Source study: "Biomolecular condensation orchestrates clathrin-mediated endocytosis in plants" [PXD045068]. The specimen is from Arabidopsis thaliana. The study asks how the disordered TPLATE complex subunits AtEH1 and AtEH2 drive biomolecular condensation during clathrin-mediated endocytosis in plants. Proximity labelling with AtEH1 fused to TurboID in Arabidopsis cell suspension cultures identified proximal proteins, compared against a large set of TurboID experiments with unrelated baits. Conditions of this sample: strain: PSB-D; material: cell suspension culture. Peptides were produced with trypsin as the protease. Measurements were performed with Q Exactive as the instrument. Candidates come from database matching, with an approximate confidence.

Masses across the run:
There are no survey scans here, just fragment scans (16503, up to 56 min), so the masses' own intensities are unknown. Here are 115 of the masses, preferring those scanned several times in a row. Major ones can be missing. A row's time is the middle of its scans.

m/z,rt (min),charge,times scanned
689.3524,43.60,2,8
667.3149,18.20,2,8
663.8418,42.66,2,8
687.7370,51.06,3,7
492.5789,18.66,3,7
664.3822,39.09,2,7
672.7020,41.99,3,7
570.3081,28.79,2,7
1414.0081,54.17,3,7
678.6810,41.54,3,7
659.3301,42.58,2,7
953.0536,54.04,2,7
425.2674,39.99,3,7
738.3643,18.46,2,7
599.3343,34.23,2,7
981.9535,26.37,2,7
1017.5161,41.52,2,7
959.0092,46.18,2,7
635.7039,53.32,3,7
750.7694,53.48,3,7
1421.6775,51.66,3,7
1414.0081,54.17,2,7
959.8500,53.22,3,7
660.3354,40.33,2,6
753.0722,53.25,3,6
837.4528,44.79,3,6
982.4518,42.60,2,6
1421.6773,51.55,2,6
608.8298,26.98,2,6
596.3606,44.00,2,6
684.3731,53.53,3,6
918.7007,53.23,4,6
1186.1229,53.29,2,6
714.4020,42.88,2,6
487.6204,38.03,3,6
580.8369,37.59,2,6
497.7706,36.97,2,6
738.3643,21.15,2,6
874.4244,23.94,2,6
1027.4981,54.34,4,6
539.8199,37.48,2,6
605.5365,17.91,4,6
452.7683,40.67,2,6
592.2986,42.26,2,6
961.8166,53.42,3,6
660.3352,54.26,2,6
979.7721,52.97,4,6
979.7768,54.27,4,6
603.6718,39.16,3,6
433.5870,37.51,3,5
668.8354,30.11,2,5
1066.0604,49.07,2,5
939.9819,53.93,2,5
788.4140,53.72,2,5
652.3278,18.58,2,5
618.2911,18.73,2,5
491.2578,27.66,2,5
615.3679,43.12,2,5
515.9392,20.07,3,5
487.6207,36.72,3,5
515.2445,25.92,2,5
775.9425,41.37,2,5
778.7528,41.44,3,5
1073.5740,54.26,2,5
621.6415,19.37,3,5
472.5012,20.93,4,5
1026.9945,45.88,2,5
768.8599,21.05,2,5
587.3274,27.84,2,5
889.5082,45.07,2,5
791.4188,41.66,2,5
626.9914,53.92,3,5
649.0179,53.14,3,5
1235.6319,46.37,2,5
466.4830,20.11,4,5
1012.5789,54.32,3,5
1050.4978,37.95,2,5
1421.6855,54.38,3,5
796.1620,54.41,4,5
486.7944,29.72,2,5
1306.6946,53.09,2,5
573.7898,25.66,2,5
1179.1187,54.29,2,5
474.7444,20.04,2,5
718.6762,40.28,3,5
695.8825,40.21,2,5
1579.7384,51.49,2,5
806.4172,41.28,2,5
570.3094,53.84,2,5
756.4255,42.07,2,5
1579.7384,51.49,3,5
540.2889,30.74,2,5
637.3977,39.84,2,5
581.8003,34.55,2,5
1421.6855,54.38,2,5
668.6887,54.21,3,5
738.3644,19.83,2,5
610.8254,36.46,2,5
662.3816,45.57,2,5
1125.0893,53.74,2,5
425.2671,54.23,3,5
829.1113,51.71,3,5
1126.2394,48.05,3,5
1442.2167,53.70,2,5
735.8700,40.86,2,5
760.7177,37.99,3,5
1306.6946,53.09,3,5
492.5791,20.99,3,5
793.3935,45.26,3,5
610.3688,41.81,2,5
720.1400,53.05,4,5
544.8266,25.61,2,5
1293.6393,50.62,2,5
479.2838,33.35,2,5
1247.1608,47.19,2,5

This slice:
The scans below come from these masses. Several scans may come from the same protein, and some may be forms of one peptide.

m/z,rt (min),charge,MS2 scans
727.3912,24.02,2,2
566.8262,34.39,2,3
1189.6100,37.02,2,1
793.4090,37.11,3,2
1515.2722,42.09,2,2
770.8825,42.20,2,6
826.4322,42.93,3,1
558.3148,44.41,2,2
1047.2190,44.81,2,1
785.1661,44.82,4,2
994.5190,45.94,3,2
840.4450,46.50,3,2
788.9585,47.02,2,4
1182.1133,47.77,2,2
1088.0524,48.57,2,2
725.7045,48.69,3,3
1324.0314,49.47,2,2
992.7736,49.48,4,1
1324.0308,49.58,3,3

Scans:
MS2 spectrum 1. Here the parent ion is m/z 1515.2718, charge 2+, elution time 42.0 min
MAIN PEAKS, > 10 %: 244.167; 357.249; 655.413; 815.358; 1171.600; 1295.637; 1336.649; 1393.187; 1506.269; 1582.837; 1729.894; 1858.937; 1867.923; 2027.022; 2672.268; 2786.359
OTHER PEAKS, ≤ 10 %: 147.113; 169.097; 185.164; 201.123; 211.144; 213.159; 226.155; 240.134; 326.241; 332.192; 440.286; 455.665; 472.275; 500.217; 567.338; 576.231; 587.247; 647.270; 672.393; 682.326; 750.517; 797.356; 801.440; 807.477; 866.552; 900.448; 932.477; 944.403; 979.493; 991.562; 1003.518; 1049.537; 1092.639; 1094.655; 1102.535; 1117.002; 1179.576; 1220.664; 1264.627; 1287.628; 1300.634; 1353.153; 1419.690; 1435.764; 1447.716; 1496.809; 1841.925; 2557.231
Shortlist:
1. VIINPNRPSTQTNFFEPAAMESIDIPK 99%
Source protein: Uncharacterized protein (AXX17_At3g44830, A0A178V6B2)
Annotated peaks: 147.113 y1; 244.167 y2; 357.249 y3; 472.275 y4; 672.393 y6; 801.440 y7; 932.477 y8; 1003.518 y9; 1171.600 y11; 1300.634 y12; 1447.716 y13; 1295.637 y23^2+; 213.159 b2; 326.241 b3; 440.286 b4; 807.477 b7; 991.562 b9; 1220.664 b11; 1435.764 b13; 1582.837 b14; 1729.894 b15; 1858.937 b16; 2027.022 b18; 1049.537 b19^2+; 1179.576 b21^2+; 2786.359 b25; 226.155 y2-H2O; 1841.925 b16-NH3; 185.164 a2; 1506.269 prec-H2O^2+; 169.097 PA internal; 201.123 SI internal; 211.144 IP internal; 240.134 PAA internal; 500.217 PAAME internal; 587.247 PAAMES internal

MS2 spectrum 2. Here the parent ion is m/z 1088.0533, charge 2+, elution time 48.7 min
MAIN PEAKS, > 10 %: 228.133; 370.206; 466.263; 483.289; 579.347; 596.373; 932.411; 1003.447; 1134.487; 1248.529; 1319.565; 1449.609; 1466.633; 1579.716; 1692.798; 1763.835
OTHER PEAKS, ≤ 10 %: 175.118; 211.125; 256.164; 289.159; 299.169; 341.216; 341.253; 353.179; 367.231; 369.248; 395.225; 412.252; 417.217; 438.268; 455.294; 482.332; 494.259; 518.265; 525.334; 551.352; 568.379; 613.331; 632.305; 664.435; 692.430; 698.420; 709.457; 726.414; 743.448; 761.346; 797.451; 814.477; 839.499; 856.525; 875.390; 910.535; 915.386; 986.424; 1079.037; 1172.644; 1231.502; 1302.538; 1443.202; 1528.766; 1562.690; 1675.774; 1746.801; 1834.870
Shortlist:
1. LNLAALIFANMAGNENTQNR 98%
Source protein: Uncharacterized protein (AXX17_At3g44830, A0A178V6B2)
Annotated peaks: 175.118 y1; 289.159 y2; 417.217 y3; 518.265 y4; 632.305 y5; 761.346 y6; 875.390 y7; 932.411 y8; 1003.447 y9; 1134.487 y10; 1248.529 y11; 1319.565 y12; 1466.633 y13; 1579.716 y14; 1692.798 y15; 1763.835 y16; 1834.870 y17; 228.133 b2; 341.216 b3; 412.252 b4; 483.289 b5; 596.373 b6; 709.457 b7; 856.525 b8; 1172.644 b11; 915.386 y8-NH3; 986.424 y9-NH3; 1231.502 y11-NH3; 1302.538 y12-NH3; 1449.609 y13-NH3; 1562.690 y14-NH3; 1675.774 y15-NH3; 1746.801 y16-NH3; 395.225 b4-NH3; 466.263 b5-NH3; 579.347 b6-NH3; 692.430 b7-NH3; 839.499 b8-NH3; 910.535 b9-NH3; 455.294 a5; 568.379 a6; 1079.037 prec-H2O^2+; 256.164 LAA internal; 299.169 NLA internal; 369.248 LAAL internal; 370.206 NLAA internal

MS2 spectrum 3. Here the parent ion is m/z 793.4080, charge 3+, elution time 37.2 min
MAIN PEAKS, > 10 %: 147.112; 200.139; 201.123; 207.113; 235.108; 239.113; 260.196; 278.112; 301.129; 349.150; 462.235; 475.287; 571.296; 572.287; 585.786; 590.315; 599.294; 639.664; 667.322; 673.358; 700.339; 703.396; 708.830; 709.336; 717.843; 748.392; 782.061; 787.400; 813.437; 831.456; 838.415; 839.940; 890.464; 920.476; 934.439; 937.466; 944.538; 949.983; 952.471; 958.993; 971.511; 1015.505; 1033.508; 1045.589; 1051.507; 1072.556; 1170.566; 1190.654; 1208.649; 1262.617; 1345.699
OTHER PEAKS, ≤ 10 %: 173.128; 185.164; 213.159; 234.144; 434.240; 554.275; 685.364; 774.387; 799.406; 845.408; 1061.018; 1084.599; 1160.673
Shortlist:
1. AYNIHTYAVHYTLQLDNTIK 99%
Source protein: Uncharacterized protein (AXX17_At3g44830, A0A178V6B2)
Annotated peaks: 147.112 y1; 260.196 y2; 475.287 y4; 590.315 y5; 703.396 y6; 831.456 y7; 944.538 y8; 1045.589 y9; 1208.649 y10; 1345.699 y11; 673.358 y11^2+; 839.940 y14^2+; 890.464 y15^2+; 958.993 y16^2+; 1072.556 y18^2+; 235.108 b2; 349.150 b3; 462.235 b4; 599.294 b5; 700.339 b6; 934.439 b8; 1033.508 b9; 1170.566 b10; 585.786 b10^2+; 667.322 b11^2+; 717.843 b12^2+; 774.387 b13^2+; 838.415 b14^2+; 952.471 b16^2+; 813.437 y7-H2O; 949.983 y16-H2O^2+; 1015.505 b9-H2O; 708.830 b12-H2O^2+; 1051.507 b18-NH3^2+; 207.113 a2; 434.240 a4; 571.296 a5; 787.400 prec-H2O^3+; 239.113 HT internal; 278.112 YN internal; 301.129 HY internal; 709.336 b12-H2O^2+ isotope

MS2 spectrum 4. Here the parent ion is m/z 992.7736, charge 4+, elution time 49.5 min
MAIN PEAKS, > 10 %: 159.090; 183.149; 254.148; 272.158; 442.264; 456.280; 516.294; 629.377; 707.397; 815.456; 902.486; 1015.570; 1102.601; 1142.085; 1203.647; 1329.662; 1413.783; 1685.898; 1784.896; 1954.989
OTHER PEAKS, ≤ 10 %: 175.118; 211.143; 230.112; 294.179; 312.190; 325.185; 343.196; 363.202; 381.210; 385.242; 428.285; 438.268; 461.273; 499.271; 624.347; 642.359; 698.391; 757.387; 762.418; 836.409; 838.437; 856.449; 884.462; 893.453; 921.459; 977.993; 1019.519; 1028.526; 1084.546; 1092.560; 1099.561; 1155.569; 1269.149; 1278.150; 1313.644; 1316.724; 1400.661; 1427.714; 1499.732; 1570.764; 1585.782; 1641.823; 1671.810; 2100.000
Shortlist:
1. GTLLAWDVSTERPNMIGITQVGSQPITSISWLPMLR 99%
Source protein: Uncharacterized protein (AXX17_At3g44830, A0A178V6B2)
Annotated peaks: 175.118 y1; 516.294 y4; 629.377 y5; 815.456 y6; 902.486 y7; 1015.570 y8; 1102.601 y9; 1203.647 y10; 1316.724 y11; 1413.783 y12; 707.397 y12^2+; 1685.898 y15; 272.158 b3; 385.242 b4; 456.280 b5; 642.359 b6; 757.387 b7; 856.449 b8; 1329.662 b12; 1671.810 b15; 836.409 b15^2+; 1784.896 b16; 921.459 b17^2+; 1954.989 b18; 977.993 b18^2+; 1028.526 b19^2+; 1092.560 b20^2+; 1142.085 b21^2+; 1278.150 b24^2+; 499.271 y4-NH3; 698.391 y12-H2O^2+; 762.418 y13-H2O^2+; 884.462 y16-NH3^2+; 254.148 b3-H2O; 438.268 b5-H2O; 624.347 b6-H2O; 838.437 b8-H2O; 1155.569 b11-H2O; 1019.519 b19-H2O^2+; 1269.149 b24-H2O^2+; 428.285 a5; 183.149 PI-CO internal; 211.143 PI internal; 230.112 TQ internal; 294.179 PIT-H2O internal; 312.190 PIT internal; 325.185 ITQ-H2O internal; 343.196 ITQ internal; 442.264 ITQV internal; 159.090 imm(W)

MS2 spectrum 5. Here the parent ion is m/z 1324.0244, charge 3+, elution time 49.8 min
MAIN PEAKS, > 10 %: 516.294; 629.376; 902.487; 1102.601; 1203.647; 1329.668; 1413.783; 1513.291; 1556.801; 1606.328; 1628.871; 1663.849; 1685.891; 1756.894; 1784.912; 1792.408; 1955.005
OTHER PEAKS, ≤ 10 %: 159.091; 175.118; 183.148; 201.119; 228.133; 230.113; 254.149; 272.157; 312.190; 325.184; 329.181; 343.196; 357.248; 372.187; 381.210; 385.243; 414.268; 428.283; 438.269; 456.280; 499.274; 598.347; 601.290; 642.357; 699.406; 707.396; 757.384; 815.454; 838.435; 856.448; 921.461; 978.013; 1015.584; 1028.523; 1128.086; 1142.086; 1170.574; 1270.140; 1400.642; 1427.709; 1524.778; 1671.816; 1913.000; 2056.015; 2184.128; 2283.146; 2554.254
Shortlist:
1. GTLLAWDVSTERPNMIGITQVGSQPITSISWLPMLR as its M+2 isotope 99%
Source protein: Uncharacterized protein (AXX17_At3g44830, A0A178V6B2)
Annotated peaks: 175.118 y1; 516.294 y4; 629.376 y5; 815.454 y6; 902.487 y7; 1102.601 y9; 1203.647 y10; 1413.783 y12; 707.396 y12^2+; 1628.871 y14; 1685.891 y15; 1913.000 y17; 1513.291 y27^2+; 1556.801 y28^2+; 1606.328 y29^2+; 1663.849 y30^2+; 1756.894 y31^2+; 1792.408 y32^2+; 272.157 b3; 385.243 b4; 456.280 b5; 642.357 b6; 757.384 b7; 856.448 b8; 1329.668 b12; 1671.816 b15; 921.461 b17^2+; 1955.005 b18; 2056.015 b19; 1028.523 b19^2+; 2283.146 b21; 1142.086 b21^2+; 254.149 b3-H2O; 438.269 b5-H2O; 838.435 b8-H2O; 1524.778 b29-H2O^2+; 357.248 a4; 428.283 a5; 228.133 QV internal; 230.113 TQ internal; 312.190 PIT internal; 325.184 ITQ-H2O internal; 329.181 TQV internal; 343.196 ITQ internal; 372.187 QVGS internal; 159.091 imm(W)

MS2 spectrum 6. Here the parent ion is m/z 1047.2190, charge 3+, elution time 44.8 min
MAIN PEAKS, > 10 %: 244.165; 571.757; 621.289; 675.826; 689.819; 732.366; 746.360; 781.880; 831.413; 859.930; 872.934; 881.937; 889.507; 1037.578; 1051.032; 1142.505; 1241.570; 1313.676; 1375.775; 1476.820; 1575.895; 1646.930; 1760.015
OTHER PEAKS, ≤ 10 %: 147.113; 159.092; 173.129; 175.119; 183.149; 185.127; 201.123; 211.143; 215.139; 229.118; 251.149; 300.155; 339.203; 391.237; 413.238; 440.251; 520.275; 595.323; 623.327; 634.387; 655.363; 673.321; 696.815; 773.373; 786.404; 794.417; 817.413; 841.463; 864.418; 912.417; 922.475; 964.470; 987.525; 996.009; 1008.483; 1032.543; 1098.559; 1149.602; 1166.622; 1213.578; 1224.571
Shortlist:
1. RSEHISSDTEVHLAVTPLQPVVFFGFPK as its M+2 isotope 99%
Source protein: Uncharacterized protein (AXX17_At3g44830, A0A178V6B2)
Annotated peaks: 147.113 y1; 244.165 y2; 391.237 y3; 595.323 y5; 841.463 y7; 1037.578 y9; 1375.775 y12; 1476.820 y13; 1575.895 y14; 1646.930 y15; 1760.015 y16; 623.327 b5; 912.417 b8; 1142.505 b10; 571.757 b10^2+; 1241.570 b11; 621.289 b11^2+; 689.819 b12^2+; 746.360 b13^2+; 781.880 b14^2+; 831.413 b15^2+; 881.937 b16^2+; 1051.032 b19^2+; 773.373 b14-NH3^2+; 872.934 b16-H2O^2+; 1213.578 a11; 173.129 IS-CO internal; 183.149 PL-CO internal; 185.127 LA internal; 201.123 IS internal; 211.143 PL internal; 229.118 EV internal; 251.149 HI internal; 339.203 PLQ internal; 440.251 TPLQ internal; 634.387 PLQPVV internal

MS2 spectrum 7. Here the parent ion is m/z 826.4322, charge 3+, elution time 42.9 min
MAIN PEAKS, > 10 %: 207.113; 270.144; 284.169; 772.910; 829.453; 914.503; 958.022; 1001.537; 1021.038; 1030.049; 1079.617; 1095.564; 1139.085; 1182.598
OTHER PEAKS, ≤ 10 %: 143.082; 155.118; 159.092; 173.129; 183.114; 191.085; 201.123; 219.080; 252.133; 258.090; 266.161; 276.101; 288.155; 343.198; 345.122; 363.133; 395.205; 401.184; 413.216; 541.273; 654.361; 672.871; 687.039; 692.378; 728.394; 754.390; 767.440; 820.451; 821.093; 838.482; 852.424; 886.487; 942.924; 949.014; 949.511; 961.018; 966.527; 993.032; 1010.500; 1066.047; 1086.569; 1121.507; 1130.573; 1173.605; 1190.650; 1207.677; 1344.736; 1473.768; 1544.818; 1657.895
Shortlist:
1. LSSMGSSGILAEHQLQALLQEHK 99%
Source protein: Uncharacterized protein (AXX17_At3g44830, A0A178V6B2)
Annotated peaks: 284.169 y2; 413.216 y3; 207.113 y3^2+; 541.273 y4; 654.361 y5; 767.440 y6; 838.482 y7; 966.527 y8; 1079.617 y9; 1207.677 y10; 1344.736 y11; 672.871 y11^2+; 1473.768 y12; 1544.818 y13; 772.910 y13^2+; 1657.895 y14; 829.453 y14^2+; 914.503 y16^2+; 958.022 y17^2+; 1001.537 y18^2+; 1030.049 y19^2+; 1095.564 y20^2+; 1139.085 y21^2+; 1182.598 y22^2+; 201.123 b2; 288.155 b3; 266.161 y2-H2O; 395.205 y3-H2O; 949.511 y8-NH3; 1190.650 y10-NH3; 728.394 y12-H2O^2+; 949.014 y17-H2O^2+; 993.032 y18-NH3^2+; 1021.038 y19-H2O^2+; 1086.569 y20-H2O^2+; 1130.573 y21-NH3^2+; 1173.605 y22-H2O^2+; 183.114 b2-H2O; 270.144 b3-H2O; 401.184 b4-H2O; 173.129 a2; 191.085 SM-CO internal; 219.080 SM internal; 258.090 SMG-H2O internal; 276.101 SMG internal; 363.133 SSMG internal

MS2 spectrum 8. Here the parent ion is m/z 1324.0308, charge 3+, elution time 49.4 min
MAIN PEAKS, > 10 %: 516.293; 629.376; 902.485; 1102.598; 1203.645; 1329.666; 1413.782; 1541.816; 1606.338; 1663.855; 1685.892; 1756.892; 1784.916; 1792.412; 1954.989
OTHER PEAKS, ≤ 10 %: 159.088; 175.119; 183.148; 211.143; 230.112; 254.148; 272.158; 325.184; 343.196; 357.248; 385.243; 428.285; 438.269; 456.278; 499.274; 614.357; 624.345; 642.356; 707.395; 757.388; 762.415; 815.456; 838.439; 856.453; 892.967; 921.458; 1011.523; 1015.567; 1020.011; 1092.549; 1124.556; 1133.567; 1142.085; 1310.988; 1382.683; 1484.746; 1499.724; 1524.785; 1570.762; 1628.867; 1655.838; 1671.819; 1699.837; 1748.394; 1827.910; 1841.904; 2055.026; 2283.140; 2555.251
Shortlist:
1. GTLLAWDVSTERPNMIGITQVGSQPITSISWLPMLR as its M+2 isotope 99%
Source protein: Uncharacterized protein (AXX17_At3g44830, A0A178V6B2)
Annotated peaks: 175.119 y1; 516.293 y4; 629.376 y5; 815.456 y6; 902.485 y7; 1015.567 y8; 1102.598 y9; 1203.645 y10; 1413.782 y12; 707.395 y12^2+; 1628.867 y14; 1685.892 y15; 1606.338 y29^2+; 1663.855 y30^2+; 1756.892 y31^2+; 1792.412 y32^2+; 272.158 b3; 385.243 b4; 456.278 b5; 642.356 b6; 757.388 b7; 856.453 b8; 1329.666 b12; 1671.819 b15; 1841.904 b17; 921.458 b17^2+; 1954.989 b18; 1092.549 b20^2+; 2283.140 b21; 1142.085 b21^2+; 2555.251 b24; 762.415 y13-H2O^2+; 1748.394 y31-NH3^2+; 254.148 b3-H2O; 438.269 b5-H2O; 624.345 b6-H2O; 838.439 b8-H2O; 1020.011 b19-NH3^2+; 1133.567 b21-NH3^2+; 1524.785 b29-H2O^2+; 357.248 a4; 428.285 a5; 614.357 a6; 183.148 PI-CO internal; 211.143 PI internal; 230.112 TQ internal; 325.184 ITQ-H2O internal; 343.196 ITQ internal; 159.088 imm(W)

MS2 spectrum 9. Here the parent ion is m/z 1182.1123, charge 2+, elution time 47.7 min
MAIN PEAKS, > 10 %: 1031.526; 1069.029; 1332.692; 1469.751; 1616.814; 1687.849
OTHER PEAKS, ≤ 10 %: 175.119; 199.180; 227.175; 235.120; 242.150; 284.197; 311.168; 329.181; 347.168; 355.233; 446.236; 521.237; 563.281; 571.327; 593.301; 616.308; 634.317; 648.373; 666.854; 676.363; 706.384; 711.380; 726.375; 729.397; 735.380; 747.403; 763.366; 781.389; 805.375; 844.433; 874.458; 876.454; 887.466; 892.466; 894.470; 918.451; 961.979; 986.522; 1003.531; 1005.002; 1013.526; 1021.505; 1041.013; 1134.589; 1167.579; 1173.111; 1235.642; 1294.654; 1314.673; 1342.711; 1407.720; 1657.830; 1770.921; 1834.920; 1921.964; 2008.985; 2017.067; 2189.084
Shortlist:
1. LIGASSFAFHPTLEWIFVGDR 99%
Source protein: Uncharacterized protein (AXX17_At3g44830, A0A178V6B2)
Annotated peaks: 175.119 y1; 347.168 y3; 446.236 y4; 593.301 y5; 706.384 y6; 892.466 y7; 1021.505 y8; 1134.589 y9; 1235.642 y10; 1332.692 y11; 666.854 y11^2+; 1469.751 y12; 735.380 y12^2+; 1616.814 y13; 1687.849 y14; 844.433 y14^2+; 1834.920 y15; 1921.964 y16; 2008.985 y17; 1005.002 y17^2+; 1069.029 y19^2+; 227.175 b2; 284.197 b3; 355.233 b4; 676.363 b7; 747.403 b8; 894.470 b9; 1031.526 b10; 1342.711 b13; 1657.830 b15; 1770.921 b16; 2017.067 b18; 2189.084 b20; 874.458 y7-H2O; 1314.673 y11-H2O; 726.375 y12-H2O^2+; 729.397 b8-H2O; 876.454 b9-H2O; 1013.526 b10-H2O; 199.180 a2; 648.373 a7; 1003.531 a10; 1173.111 prec-H2O^2+; 235.120 HP internal; 242.150 IGA internal; 329.181 IGAS internal

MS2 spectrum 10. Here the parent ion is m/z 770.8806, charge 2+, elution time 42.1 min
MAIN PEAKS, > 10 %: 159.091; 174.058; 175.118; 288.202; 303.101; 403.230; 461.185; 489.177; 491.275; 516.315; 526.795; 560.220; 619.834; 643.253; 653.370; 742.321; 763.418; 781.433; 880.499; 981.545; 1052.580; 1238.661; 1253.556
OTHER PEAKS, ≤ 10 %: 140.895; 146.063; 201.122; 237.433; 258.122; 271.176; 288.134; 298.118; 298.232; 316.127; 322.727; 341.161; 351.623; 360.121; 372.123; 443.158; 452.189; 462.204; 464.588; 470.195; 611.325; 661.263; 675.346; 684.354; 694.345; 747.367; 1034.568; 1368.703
Shortlist:
1. [+42.0106]-MEWATVQHLDLR 99%
Source protein: Uncharacterized protein (AXX17_At3g44830, A0A178V6B2)
Annotated peaks: 175.118 y1; 288.202 y2; 403.230 y3; 516.315 y4; 653.370 y5; 781.433 y6; 880.499 y7; 981.545 y8; 491.275 y8^2+; 1052.580 y9; 526.795 y9^2+; 1238.661 y10; 619.834 y10^2+; 684.354 y11^2+; 174.058 b1; 303.101 b2; 489.177 b3; 560.220 b4; 661.263 b5; 1253.556 b10; 271.176 y2-NH3; 763.418 y6-H2O; 1034.568 y9-H2O; 611.325 y10-NH3^2+; 675.346 y11-H2O^2+; 643.253 b5-H2O; 742.321 b6-H2O; 146.063 a1; 461.185 a3; 201.122 TV internal; 258.122 WA internal; 288.134 EW-CO internal; 298.118 EW-H2O internal; 316.127 EW internal; 159.091 imm(W)

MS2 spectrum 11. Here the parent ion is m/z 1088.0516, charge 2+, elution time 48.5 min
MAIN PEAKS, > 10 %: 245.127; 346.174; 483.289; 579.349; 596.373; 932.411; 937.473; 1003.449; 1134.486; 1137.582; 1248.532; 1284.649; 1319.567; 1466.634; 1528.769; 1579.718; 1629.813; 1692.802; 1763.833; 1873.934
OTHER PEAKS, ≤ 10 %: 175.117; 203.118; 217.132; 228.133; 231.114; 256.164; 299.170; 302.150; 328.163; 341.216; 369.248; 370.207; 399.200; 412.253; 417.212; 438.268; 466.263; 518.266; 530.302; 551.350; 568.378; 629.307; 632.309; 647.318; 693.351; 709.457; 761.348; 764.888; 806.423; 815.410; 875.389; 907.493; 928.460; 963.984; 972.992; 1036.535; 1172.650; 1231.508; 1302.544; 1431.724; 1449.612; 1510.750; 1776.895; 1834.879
Same precursor as scan 2 and at about the same time. Recurring here: scan 2's y10, y11, y12, y13, y14, y15, y16 and y17.
Shortlist:
1. LNLAALIFANMAGNENTQNR 99%
Source protein: Uncharacterized protein (AXX17_At3g44830, A0A178V6B2)
Annotated peaks: 175.117 y1; 518.266 y4; 632.309 y5; 761.348 y6; 875.389 y7; 932.411 y8; 1003.449 y9; 1134.486 y10; 1248.532 y11; 1319.567 y12; 1466.634 y13; 1579.718 y14; 1692.802 y15; 1763.833 y16; 1834.879 y17; 228.133 b2; 341.216 b3; 412.253 b4; 483.289 b5; 596.373 b6; 709.457 b7; 1172.650 b11; 1231.508 y11-NH3; 1302.544 y12-NH3; 1449.612 y13-NH3; 466.263 b5-NH3; 579.349 b6-NH3; 568.378 a6; 256.164 LAA internal; 299.170 NLA internal; 369.248 LAAL internal; 370.207 NLAA internal

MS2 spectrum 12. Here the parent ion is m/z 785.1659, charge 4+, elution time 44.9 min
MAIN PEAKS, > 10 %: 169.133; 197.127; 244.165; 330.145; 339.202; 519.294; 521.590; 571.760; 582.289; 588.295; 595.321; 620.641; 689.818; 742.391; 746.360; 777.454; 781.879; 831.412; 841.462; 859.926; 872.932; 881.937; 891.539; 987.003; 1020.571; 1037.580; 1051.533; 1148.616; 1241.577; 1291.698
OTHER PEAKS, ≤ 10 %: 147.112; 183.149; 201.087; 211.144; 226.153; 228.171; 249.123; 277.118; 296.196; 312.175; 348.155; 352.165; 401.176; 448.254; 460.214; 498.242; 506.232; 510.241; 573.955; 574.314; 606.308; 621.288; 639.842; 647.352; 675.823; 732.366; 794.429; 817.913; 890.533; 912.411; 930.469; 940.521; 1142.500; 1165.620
Shortlist:
1. RSEHISSDTEVHLAVTPLQPVVFFGFPK 99%
Source protein: Uncharacterized protein (AXX17_At3g44830, A0A178V6B2)
Annotated peaks: 147.112 y1; 244.165 y2; 448.254 y4; 595.321 y5; 742.391 y6; 841.462 y7; 940.521 y8; 1037.580 y9; 519.294 y9^2+; 510.241 b4; 912.411 b8; 1142.500 b10; 571.760 b10^2+; 1241.577 b11; 621.288 b11^2+; 689.818 b12^2+; 460.214 b12^3+; 746.360 b13^2+; 781.879 b14^2+; 521.590 b14^3+; 831.412 b15^2+; 881.937 b16^2+; 588.295 b16^3+; 930.469 b17^2+; 620.641 b17^3+; 987.003 b18^2+; 226.153 y2-H2O; 1148.616 y10-NH3; 872.932 b16-H2O^2+; 169.133 PV-CO internal; 183.149 PL-CO internal; 197.127 PV internal; 211.144 PL internal; 296.196 PVV internal; 339.202 PLQ internal; 352.165 FFG internal; 647.352 PVVFFG internal

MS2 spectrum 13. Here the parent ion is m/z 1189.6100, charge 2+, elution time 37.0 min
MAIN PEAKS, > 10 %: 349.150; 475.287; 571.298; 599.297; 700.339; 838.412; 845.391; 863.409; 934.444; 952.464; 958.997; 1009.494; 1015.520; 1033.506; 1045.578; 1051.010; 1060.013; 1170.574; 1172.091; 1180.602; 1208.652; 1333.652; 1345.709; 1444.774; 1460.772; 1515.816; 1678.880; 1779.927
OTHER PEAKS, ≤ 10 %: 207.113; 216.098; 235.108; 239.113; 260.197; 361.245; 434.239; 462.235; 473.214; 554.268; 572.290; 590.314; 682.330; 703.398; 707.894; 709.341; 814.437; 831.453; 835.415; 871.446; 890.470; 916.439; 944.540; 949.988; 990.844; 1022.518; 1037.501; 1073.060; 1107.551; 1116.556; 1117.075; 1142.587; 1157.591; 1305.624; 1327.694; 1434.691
Same neutral mass as scan 3, at another charge and at about the same time. Shared peaks include that scan's y6, y7, y8, y9, y10, y11, y15^2+ and y16^2+.
Shortlist:
1. AYNIHTYAVHYTLQLDNTIK 99%
Source protein: Uncharacterized protein (AXX17_At3g44830, A0A178V6B2)
Annotated peaks: 260.197 y2; 361.245 y3; 475.287 y4; 590.314 y5; 703.398 y6; 831.453 y7; 944.540 y8; 1045.578 y9; 1208.652 y10; 1345.709 y11; 1444.774 y12; 1515.816 y13; 1678.880 y14; 1779.927 y15; 890.470 y15^2+; 958.997 y16^2+; 235.108 b2; 349.150 b3; 462.235 b4; 599.297 b5; 700.339 b6; 863.409 b7; 934.444 b8; 1033.506 b9; 1170.574 b10; 1333.652 b11; 1434.691 b12; 838.412 b14^2+; 952.464 b16^2+; 1009.494 b17^2+; 1060.013 b18^2+; 1116.556 b19^2+; 814.437 y7-NH3; 1327.694 y11-H2O; 949.988 y16-H2O^2+; 682.330 b6-H2O; 845.391 b7-H2O; 916.439 b8-H2O; 709.341 b12-NH3^2+; 1051.010 b18-H2O^2+; 1107.551 b19-H2O^2+; 207.113 a2; 434.239 a4; 571.298 a5; 835.415 a7; 1180.602 prec-H2O^2+; 216.098 NT internal; 239.113 HT internal; 473.214 HTYA internal

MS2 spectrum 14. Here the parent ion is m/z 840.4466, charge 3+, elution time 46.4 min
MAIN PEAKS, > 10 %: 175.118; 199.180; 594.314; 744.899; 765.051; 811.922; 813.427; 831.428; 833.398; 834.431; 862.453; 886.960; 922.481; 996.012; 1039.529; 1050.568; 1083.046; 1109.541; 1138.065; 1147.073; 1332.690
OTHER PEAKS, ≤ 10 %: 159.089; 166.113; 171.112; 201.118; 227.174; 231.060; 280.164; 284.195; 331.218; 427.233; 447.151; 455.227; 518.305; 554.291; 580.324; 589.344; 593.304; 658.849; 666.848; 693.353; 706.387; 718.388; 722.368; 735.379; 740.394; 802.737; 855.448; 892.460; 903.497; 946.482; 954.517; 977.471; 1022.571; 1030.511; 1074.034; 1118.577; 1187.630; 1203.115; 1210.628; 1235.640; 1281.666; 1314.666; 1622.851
Relative to scan 9, this peptide measures about 156.11 Da heavier. Shared peaks include scan 9's b2, b3 and y1. Shifted by that mass, divided by the ion's charge: scan 9's y11^2+ to 744.899 (y12^2+ here), y12^2+ to 813.427 (y13^2+ here), y14^2+ to 922.481 (y15^2+ here), y17^2+ to 1083.046 (y18^2+ here), y19^2+ to 1147.073 (y20^2+ here).
Shortlist:
1. LIGASSFAFHPTLEWIFVGDRR 99%
Source protein: Uncharacterized protein (AXX17_At3g44830, A0A178V6B2)
Annotated peaks: 175.118 y1; 331.218 y2; 166.113 y2^2+; 744.899 y12^2+; 813.427 y13^2+; 886.960 y14^2+; 922.481 y15^2+; 996.012 y16^2+; 1039.529 y17^2+; 1083.046 y18^2+; 1147.073 y20^2+; 765.051 y20^3+; 227.174 b2; 284.195 b3; 1074.034 y18-H2O^2+; 1138.065 y20-H2O^2+; 199.180 a2; 834.431 prec-H2O^3+; 171.112 IG internal; 740.394 PTLEWI internal; 159.089 imm(W)

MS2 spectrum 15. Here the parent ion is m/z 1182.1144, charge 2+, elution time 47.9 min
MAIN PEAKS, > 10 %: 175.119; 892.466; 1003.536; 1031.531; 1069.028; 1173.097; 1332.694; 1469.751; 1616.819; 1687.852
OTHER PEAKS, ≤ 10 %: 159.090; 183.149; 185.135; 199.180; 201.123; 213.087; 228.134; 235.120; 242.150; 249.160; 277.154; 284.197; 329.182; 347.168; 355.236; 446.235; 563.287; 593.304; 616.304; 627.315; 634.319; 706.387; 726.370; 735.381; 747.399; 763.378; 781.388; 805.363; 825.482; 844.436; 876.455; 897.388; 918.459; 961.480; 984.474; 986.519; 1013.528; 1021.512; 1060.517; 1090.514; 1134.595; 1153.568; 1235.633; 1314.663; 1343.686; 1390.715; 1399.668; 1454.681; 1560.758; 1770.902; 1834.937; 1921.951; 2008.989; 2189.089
The same precursor as scan 9 and at about the same time. Shared peaks include that scan's y12^2+, y13, y14, y14^2+, y15, y16, y17 and y19^2+.
Shortlist:
1. LIGASSFAFHPTLEWIFVGDR 99%
Source protein: Uncharacterized protein (AXX17_At3g44830, A0A178V6B2)
Annotated peaks: 175.119 y1; 347.168 y3; 446.235 y4; 593.304 y5; 706.387 y6; 892.466 y7; 1021.512 y8; 1134.595 y9; 1235.633 y10; 1332.694 y11; 1469.751 y12; 735.381 y12^2+; 1616.819 y13; 1687.852 y14; 844.436 y14^2+; 1834.937 y15; 1921.951 y16; 961.480 y16^2+; 2008.989 y17; 1069.028 y19^2+; 284.197 b3; 355.236 b4; 747.399 b8; 1031.531 b10; 1770.902 b16; 2189.089 b20; 726.370 y12-H2O^2+; 1060.517 y19-NH3^2+; 876.455 b9-H2O; 1013.528 b10-H2O; 199.180 a2; 1003.536 a10; 1173.097 prec-H2O^2+; 235.120 HP internal; 242.150 IGA internal; 329.182 IGAS internal; 627.315 PTLEW internal; 159.090 imm(W)

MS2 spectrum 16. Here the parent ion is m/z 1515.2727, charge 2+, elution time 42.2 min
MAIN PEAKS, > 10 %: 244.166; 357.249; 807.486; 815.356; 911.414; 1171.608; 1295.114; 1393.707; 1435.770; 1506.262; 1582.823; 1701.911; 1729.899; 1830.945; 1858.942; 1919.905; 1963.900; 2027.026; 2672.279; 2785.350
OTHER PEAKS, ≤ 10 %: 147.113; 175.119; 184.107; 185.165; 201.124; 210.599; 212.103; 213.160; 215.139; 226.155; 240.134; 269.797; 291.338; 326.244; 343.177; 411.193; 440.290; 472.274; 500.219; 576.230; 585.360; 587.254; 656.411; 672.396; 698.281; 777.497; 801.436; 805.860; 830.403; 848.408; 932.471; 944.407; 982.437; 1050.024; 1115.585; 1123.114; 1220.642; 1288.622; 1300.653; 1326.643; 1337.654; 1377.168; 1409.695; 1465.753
The same precursor as scan 1 and at about the same time. Shared peaks include that scan's y2, y3, y4, y6, y7, y8, y11 and y12.
Shortlist:
1. VIINPNRPSTQTNFFEPAAMESIDIPK 99%
Source protein: Uncharacterized protein (AXX17_At3g44830, A0A178V6B2)
Annotated peaks: 147.113 y1; 244.166 y2; 357.249 y3; 472.274 y4; 585.360 y5; 672.396 y6; 801.436 y7; 932.471 y8; 1171.608 y11; 1300.653 y12; 1465.753 y26^2+; 213.160 b2; 326.244 b3; 440.290 b4; 807.486 b7; 1435.770 b13; 1582.823 b14; 1729.899 b15; 1858.942 b16; 2027.026 b18; 1393.707 b25^2+; 226.155 y2-H2O; 1919.905 y17-H2O; 185.165 a2; 1701.911 a15; 1830.945 a16; 1506.262 prec-H2O^2+; 184.107 NP-CO internal; 201.124 SI internal; 212.103 NP internal; 240.134 PAA internal; 500.219 PAAME internal; 587.254 PAAMES internal

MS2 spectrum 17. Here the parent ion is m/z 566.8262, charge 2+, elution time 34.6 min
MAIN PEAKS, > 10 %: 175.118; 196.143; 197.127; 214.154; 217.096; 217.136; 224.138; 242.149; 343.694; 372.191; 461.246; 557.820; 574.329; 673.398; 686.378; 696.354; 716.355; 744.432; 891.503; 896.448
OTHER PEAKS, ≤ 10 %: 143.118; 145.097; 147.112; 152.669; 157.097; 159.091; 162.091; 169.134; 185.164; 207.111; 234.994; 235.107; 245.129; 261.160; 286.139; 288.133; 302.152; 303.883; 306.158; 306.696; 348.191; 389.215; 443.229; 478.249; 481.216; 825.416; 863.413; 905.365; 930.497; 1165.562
Shortlist:
1. QLFAVLQSAR 99%
Source protein: Uncharacterized protein (AXX17_At3g44830, A0A178V6B2)
Annotated peaks: 175.118 y1; 461.246 y4; 574.329 y5; 673.398 y6; 744.432 y7; 891.503 y8; 242.149 b2; 389.215 b3; 224.138 b2-H2O; 372.191 b3-NH3; 443.229 b4-NH3; 214.154 a2; 557.820 prec-H2O^2+; 261.160 LF internal

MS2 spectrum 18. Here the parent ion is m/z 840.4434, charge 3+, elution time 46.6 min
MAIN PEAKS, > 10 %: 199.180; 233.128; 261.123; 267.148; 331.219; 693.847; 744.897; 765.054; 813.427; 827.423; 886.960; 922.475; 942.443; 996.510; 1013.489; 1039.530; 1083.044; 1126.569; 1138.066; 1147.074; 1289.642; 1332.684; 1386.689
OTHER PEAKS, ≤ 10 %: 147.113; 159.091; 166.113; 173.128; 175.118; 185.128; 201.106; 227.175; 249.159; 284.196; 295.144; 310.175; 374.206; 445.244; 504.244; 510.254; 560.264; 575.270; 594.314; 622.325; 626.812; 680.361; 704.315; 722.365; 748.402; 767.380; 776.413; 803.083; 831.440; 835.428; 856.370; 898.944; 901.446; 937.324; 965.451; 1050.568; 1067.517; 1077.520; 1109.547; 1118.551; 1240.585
The same precursor as scan 14 and at about the same time. Shared peaks include that scan's y12^2+, y13^2+, y14^2+, y15^2+, y17^2+, y18^2+, y20^2+ and y20^3+.
Shortlist:
1. LIGASSFAFHPTLEWIFVGDRR 90%
Source protein: Uncharacterized protein (AXX17_At3g44830, A0A178V6B2)
Annotated peaks: 175.118 y1; 331.219 y2; 166.113 y2^2+; 744.897 y12^2+; 813.427 y13^2+; 886.960 y14^2+; 922.475 y15^2+; 1039.530 y17^2+; 1083.044 y18^2+; 1147.074 y20^2+; 765.054 y20^3+; 227.175 b2; 284.196 b3; 1138.066 y20-H2O^2+; 199.180 a2; 159.091 imm(W)

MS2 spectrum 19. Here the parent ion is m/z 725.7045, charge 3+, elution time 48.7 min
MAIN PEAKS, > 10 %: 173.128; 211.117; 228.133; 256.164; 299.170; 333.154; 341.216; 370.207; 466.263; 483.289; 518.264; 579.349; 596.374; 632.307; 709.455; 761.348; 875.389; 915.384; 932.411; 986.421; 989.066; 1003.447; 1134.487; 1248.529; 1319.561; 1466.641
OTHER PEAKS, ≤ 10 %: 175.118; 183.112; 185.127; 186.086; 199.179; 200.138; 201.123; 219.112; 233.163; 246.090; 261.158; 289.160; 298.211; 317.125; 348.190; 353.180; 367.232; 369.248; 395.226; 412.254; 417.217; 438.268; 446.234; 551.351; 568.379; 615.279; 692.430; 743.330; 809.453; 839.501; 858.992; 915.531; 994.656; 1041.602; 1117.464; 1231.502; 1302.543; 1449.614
The same neutral mass as scan 2, at another charge and at about the same time. Recurring here: scan 2's y6, y7, y8, y9, y10, y11, y12 and y13.
Shortlist:
1. LNLAALIFANMAGNENTQNR 98%
Source protein: Uncharacterized protein (AXX17_At3g44830, A0A178V6B2)
Annotated peaks: 175.118 y1; 289.160 y2; 417.217 y3; 518.264 y4; 632.307 y5; 761.348 y6; 875.389 y7; 932.411 y8; 1003.447 y9; 1134.487 y10; 1248.529 y11; 1319.561 y12; 1466.641 y13; 228.133 b2; 341.216 b3; 412.254 b4; 483.289 b5; 596.374 b6; 709.455 b7; 1041.602 b10; 615.279 y5-NH3; 915.384 y8-NH3; 986.421 y9-NH3; 1117.464 y10-NH3; 1231.502 y11-NH3; 1302.543 y12-NH3; 1449.614 y13-NH3; 395.226 b4-NH3; 466.263 b5-NH3; 579.349 b6-NH3; 692.430 b7-NH3; 839.501 b8-NH3; 200.138 a2; 568.379 a6; 185.127 LA internal; 186.086 AN internal; 219.112 FA internal; 233.163 IF-CO internal; 246.090 NM internal; 256.164 LAA internal; 261.158 IF internal; 298.211 ALI internal; 299.170 NLA internal; 317.125 ANM internal; 333.154 FAN internal; 369.248 LAAL internal; 370.207 NLAA internal; 446.234 IFAN internal

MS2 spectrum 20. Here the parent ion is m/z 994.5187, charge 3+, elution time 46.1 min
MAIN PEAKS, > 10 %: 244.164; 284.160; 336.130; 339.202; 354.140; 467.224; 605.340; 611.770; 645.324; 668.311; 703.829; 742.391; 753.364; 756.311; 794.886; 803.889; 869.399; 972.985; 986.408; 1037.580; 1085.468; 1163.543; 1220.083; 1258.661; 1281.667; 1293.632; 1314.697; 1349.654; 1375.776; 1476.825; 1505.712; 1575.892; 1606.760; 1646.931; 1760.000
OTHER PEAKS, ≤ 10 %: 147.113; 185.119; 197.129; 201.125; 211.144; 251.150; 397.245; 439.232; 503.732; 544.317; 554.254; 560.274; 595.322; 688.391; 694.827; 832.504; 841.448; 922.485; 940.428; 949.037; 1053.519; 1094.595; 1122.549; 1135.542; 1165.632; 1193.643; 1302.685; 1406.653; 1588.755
Against scan 12, this peptide measures about 156.10 Da lighter. Shared peaks include scan 12's y1, y2, y5, y6 and y9. Moved by the same mass, divided by the ion's charge: scan 12's b4 to 354.140 (b3 here), b8 to 756.311 (b7 here), b10 to 986.408 (b9 here), b11 to 1085.468 (b10 here), b12^2+ to 611.770 (b11^2+ here).
Shortlist:
1. SEHISSDTEVHLAVTPLQPVVFFGFPK 99%
Source protein: Uncharacterized protein (AXX17_At3g44830, A0A178V6B2)
Annotated peaks: 147.113 y1; 244.164 y2; 595.322 y5; 742.391 y6; 1037.580 y9; 1165.632 y10; 1375.776 y12; 688.391 y12^2+; 1476.825 y13; 1575.892 y14; 1646.931 y15; 1760.000 y16; 949.037 y17^2+; 1314.697 y24^2+; 354.140 b3; 467.224 b4; 554.254 b5; 756.311 b7; 986.408 b9; 1085.468 b10; 611.770 b11^2+; 668.311 b12^2+; 1406.653 b13; 703.829 b13^2+; 1505.712 b14; 753.364 b14^2+; 1606.760 b15; 803.889 b15^2+; 972.985 b18^2+; 336.130 b3-H2O; 694.827 b13-H2O^2+; 1588.755 b15-H2O; 794.886 b15-H2O^2+; 439.232 a4; 197.129 PV internal; 201.125 IS internal; 211.144 PL internal; 251.150 HI internal; 339.202 PLQ internal

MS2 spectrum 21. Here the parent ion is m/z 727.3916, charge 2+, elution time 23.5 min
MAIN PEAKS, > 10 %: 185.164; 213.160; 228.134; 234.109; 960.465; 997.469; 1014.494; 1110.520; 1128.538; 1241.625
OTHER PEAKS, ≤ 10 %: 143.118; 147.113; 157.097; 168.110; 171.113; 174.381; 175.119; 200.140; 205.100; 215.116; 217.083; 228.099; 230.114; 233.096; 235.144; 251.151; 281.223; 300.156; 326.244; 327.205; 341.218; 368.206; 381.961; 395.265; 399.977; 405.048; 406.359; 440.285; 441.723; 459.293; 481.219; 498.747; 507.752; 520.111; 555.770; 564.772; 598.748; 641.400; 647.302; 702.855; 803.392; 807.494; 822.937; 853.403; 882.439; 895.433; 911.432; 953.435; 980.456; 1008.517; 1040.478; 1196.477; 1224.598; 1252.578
Compared with scan 1, this peptide measures about 1575.76 Da lighter. Recurring here: scan 1's b2, b3, b4 and b7. Moved by the same mass, divided by the ion's charge: that scan's y23^2+ to 507.752 (y9^2+ here).
Shortlist:
1. VIINPNRPSTQTN 99%
Source protein: Uncharacterized protein (AXX17_At3g44830, A0A178V6B2)
Annotated peaks: 234.109 y2; 647.302 y6; 803.392 y7; 1014.494 y9; 507.752 y9^2+; 1128.538 y10; 564.772 y10^2+; 1241.625 y11; 213.160 b2; 326.244 b3; 440.285 b4; 807.494 b7; 217.083 y2-NH3; 997.469 y9-NH3; 498.747 y9-H2O^2+; 1110.520 y10-H2O; 555.770 y10-H2O^2+; 1224.598 y11-NH3; 185.164 a2; 200.140 IN-CO internal; 228.134 IN internal; 230.114 TQ internal; 341.218 IIN internal; 368.206 PNR internal

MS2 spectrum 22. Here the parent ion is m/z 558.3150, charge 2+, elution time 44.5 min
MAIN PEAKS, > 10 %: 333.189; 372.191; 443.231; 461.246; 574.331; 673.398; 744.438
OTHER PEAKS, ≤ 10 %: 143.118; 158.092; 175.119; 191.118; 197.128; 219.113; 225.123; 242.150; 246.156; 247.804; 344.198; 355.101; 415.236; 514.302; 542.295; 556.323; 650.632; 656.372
Compared with scan 17, this peptide measures about 17.02 Da lighter. Recurring here: that scan's y1, y4, y5, y6 and y7. Moved by the same mass: that scan's b2 to 225.123, b3 to 372.191.
Shortlist:
1. [-17.0265]-QLFAVLQSAR 99%
Source protein: Uncharacterized protein (AXX17_At3g44830, A0A178V6B2)
Annotated peaks: 175.119 y1; 246.156 y2; 333.189 y3; 461.246 y4; 574.331 y5; 673.398 y6; 744.438 y7; 225.123 b2; 372.191 b3; 443.231 b4; 542.295 b5; 158.092 y1-NH3; 556.323 y5-H2O; 656.372 y6-NH3; 197.128 a2; 344.198 a3; 415.236 a4; 514.302 a5; 191.118 FA-CO internal; 219.113 FA internal; 242.150 LQ internal

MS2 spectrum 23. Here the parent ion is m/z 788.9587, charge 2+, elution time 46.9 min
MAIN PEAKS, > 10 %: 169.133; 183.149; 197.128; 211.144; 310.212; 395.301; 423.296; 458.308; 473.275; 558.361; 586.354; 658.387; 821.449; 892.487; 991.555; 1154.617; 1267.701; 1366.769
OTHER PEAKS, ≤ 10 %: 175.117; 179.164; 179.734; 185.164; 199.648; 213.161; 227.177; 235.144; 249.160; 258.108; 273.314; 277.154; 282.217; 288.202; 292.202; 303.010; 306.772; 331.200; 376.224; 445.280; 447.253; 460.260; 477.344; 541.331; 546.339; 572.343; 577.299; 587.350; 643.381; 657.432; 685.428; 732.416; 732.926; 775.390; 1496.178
Shortlist:
1. LPVLYVAYAEGLIR 99%
Source protein: Uncharacterized protein (AXX17_At3g44830, A0A178V6B2)
Annotated peaks: 175.117 y1; 288.202 y2; 458.308 y4; 587.350 y5; 658.387 y6; 821.449 y7; 892.487 y8; 991.555 y9; 1154.617 y10; 1267.701 y11; 1366.769 y12; 732.416 y13^2+; 211.144 b2; 310.212 b3; 423.296 b4; 586.354 b5; 685.428 b6; 292.202 b3-H2O; 183.149 a2; 282.217 a3; 395.301 a4; 558.361 a5; 657.432 a6; 169.133 PV-CO internal; 185.164 VL-CO internal; 197.128 PV internal; 213.161 VL internal; 227.177 LI internal; 249.160 LY-CO internal; 258.108 AEG internal; 277.154 LY internal; 376.224 VLY internal; 473.275 PVLY internal; 572.343 PVLYV internal; 643.381 PVLYVA internal

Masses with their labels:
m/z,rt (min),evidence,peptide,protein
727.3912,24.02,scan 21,VIINPNRPSTQTN,Uncharacterized protein (A0A178V6B2)
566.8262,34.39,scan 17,QLFAVLQSAR,Uncharacterized protein (A0A178V6B2)
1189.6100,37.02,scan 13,AYNIHTYAVHYTLQLDNTIK,Uncharacterized protein (A0A178V6B2)
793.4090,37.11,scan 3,AYNIHTYAVHYTLQLDNTIK,Uncharacterized protein (A0A178V6B2)
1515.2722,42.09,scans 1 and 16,VIINPNRPSTQTNFFEPAAMESIDIPK,Uncharacterized protein (A0A178V6B2)
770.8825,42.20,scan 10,[+42.0106]-MEWATVQHLDLR,Uncharacterized protein (A0A178V6B2)
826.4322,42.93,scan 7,LSSMGSSGILAEHQLQALLQEHK,Uncharacterized protein (A0A178V6B2)
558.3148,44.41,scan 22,[-17.0265]-QLFAVLQSAR,Uncharacterized protein (A0A178V6B2)
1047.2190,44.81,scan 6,RSEHISSDTEVHLAVTPLQPVVFFGFPK as its M+2 isotope,Uncharacterized protein (A0A178V6B2)
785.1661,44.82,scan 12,RSEHISSDTEVHLAVTPLQPVVFFGFPK,Uncharacterized protein (A0A178V6B2)
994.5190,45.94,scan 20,SEHISSDTEVHLAVTPLQPVVFFGFPK,Uncharacterized protein (A0A178V6B2)
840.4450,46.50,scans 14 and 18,LIGASSFAFHPTLEWIFVGDRR,Uncharacterized protein (A0A178V6B2)
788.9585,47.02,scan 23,LPVLYVAYAEGLIR,Uncharacterized protein (A0A178V6B2)
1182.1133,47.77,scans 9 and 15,LIGASSFAFHPTLEWIFVGDR,Uncharacterized protein (A0A178V6B2)
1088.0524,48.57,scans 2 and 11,LNLAALIFANMAGNENTQNR,Uncharacterized protein (A0A178V6B2)
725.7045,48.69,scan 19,LNLAALIFANMAGNENTQNR,Uncharacterized protein (A0A178V6B2)
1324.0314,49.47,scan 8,GTLLAWDVSTERPNMIGITQVGSQPITSISWLPMLR as its M+2 isotope,Uncharacterized protein (A0A178V6B2)
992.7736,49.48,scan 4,GTLLAWDVSTERPNMIGITQVGSQPITSISWLPMLR,Uncharacterized protein (A0A178V6B2)
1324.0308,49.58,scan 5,GTLLAWDVSTERPNMIGITQVGSQPITSISWLPMLR as its M+2 isotope,Uncharacterized protein (A0A178V6B2)

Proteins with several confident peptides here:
- Scans 1, 2, 3, 4, 5, 6, 7, 8, 9, 10, 11, 12, 13, 14, 15, 16, 17, 18, 19, 20, 21, 22 and 23: 13 peptides of Uncharacterized protein (AXX17_At3g44830, A0A178V6B2). These scans cover residues 1-12, 105-132, 168-259, 277-303, 328-347, 357-366 and 377-399 of its 1606 residues.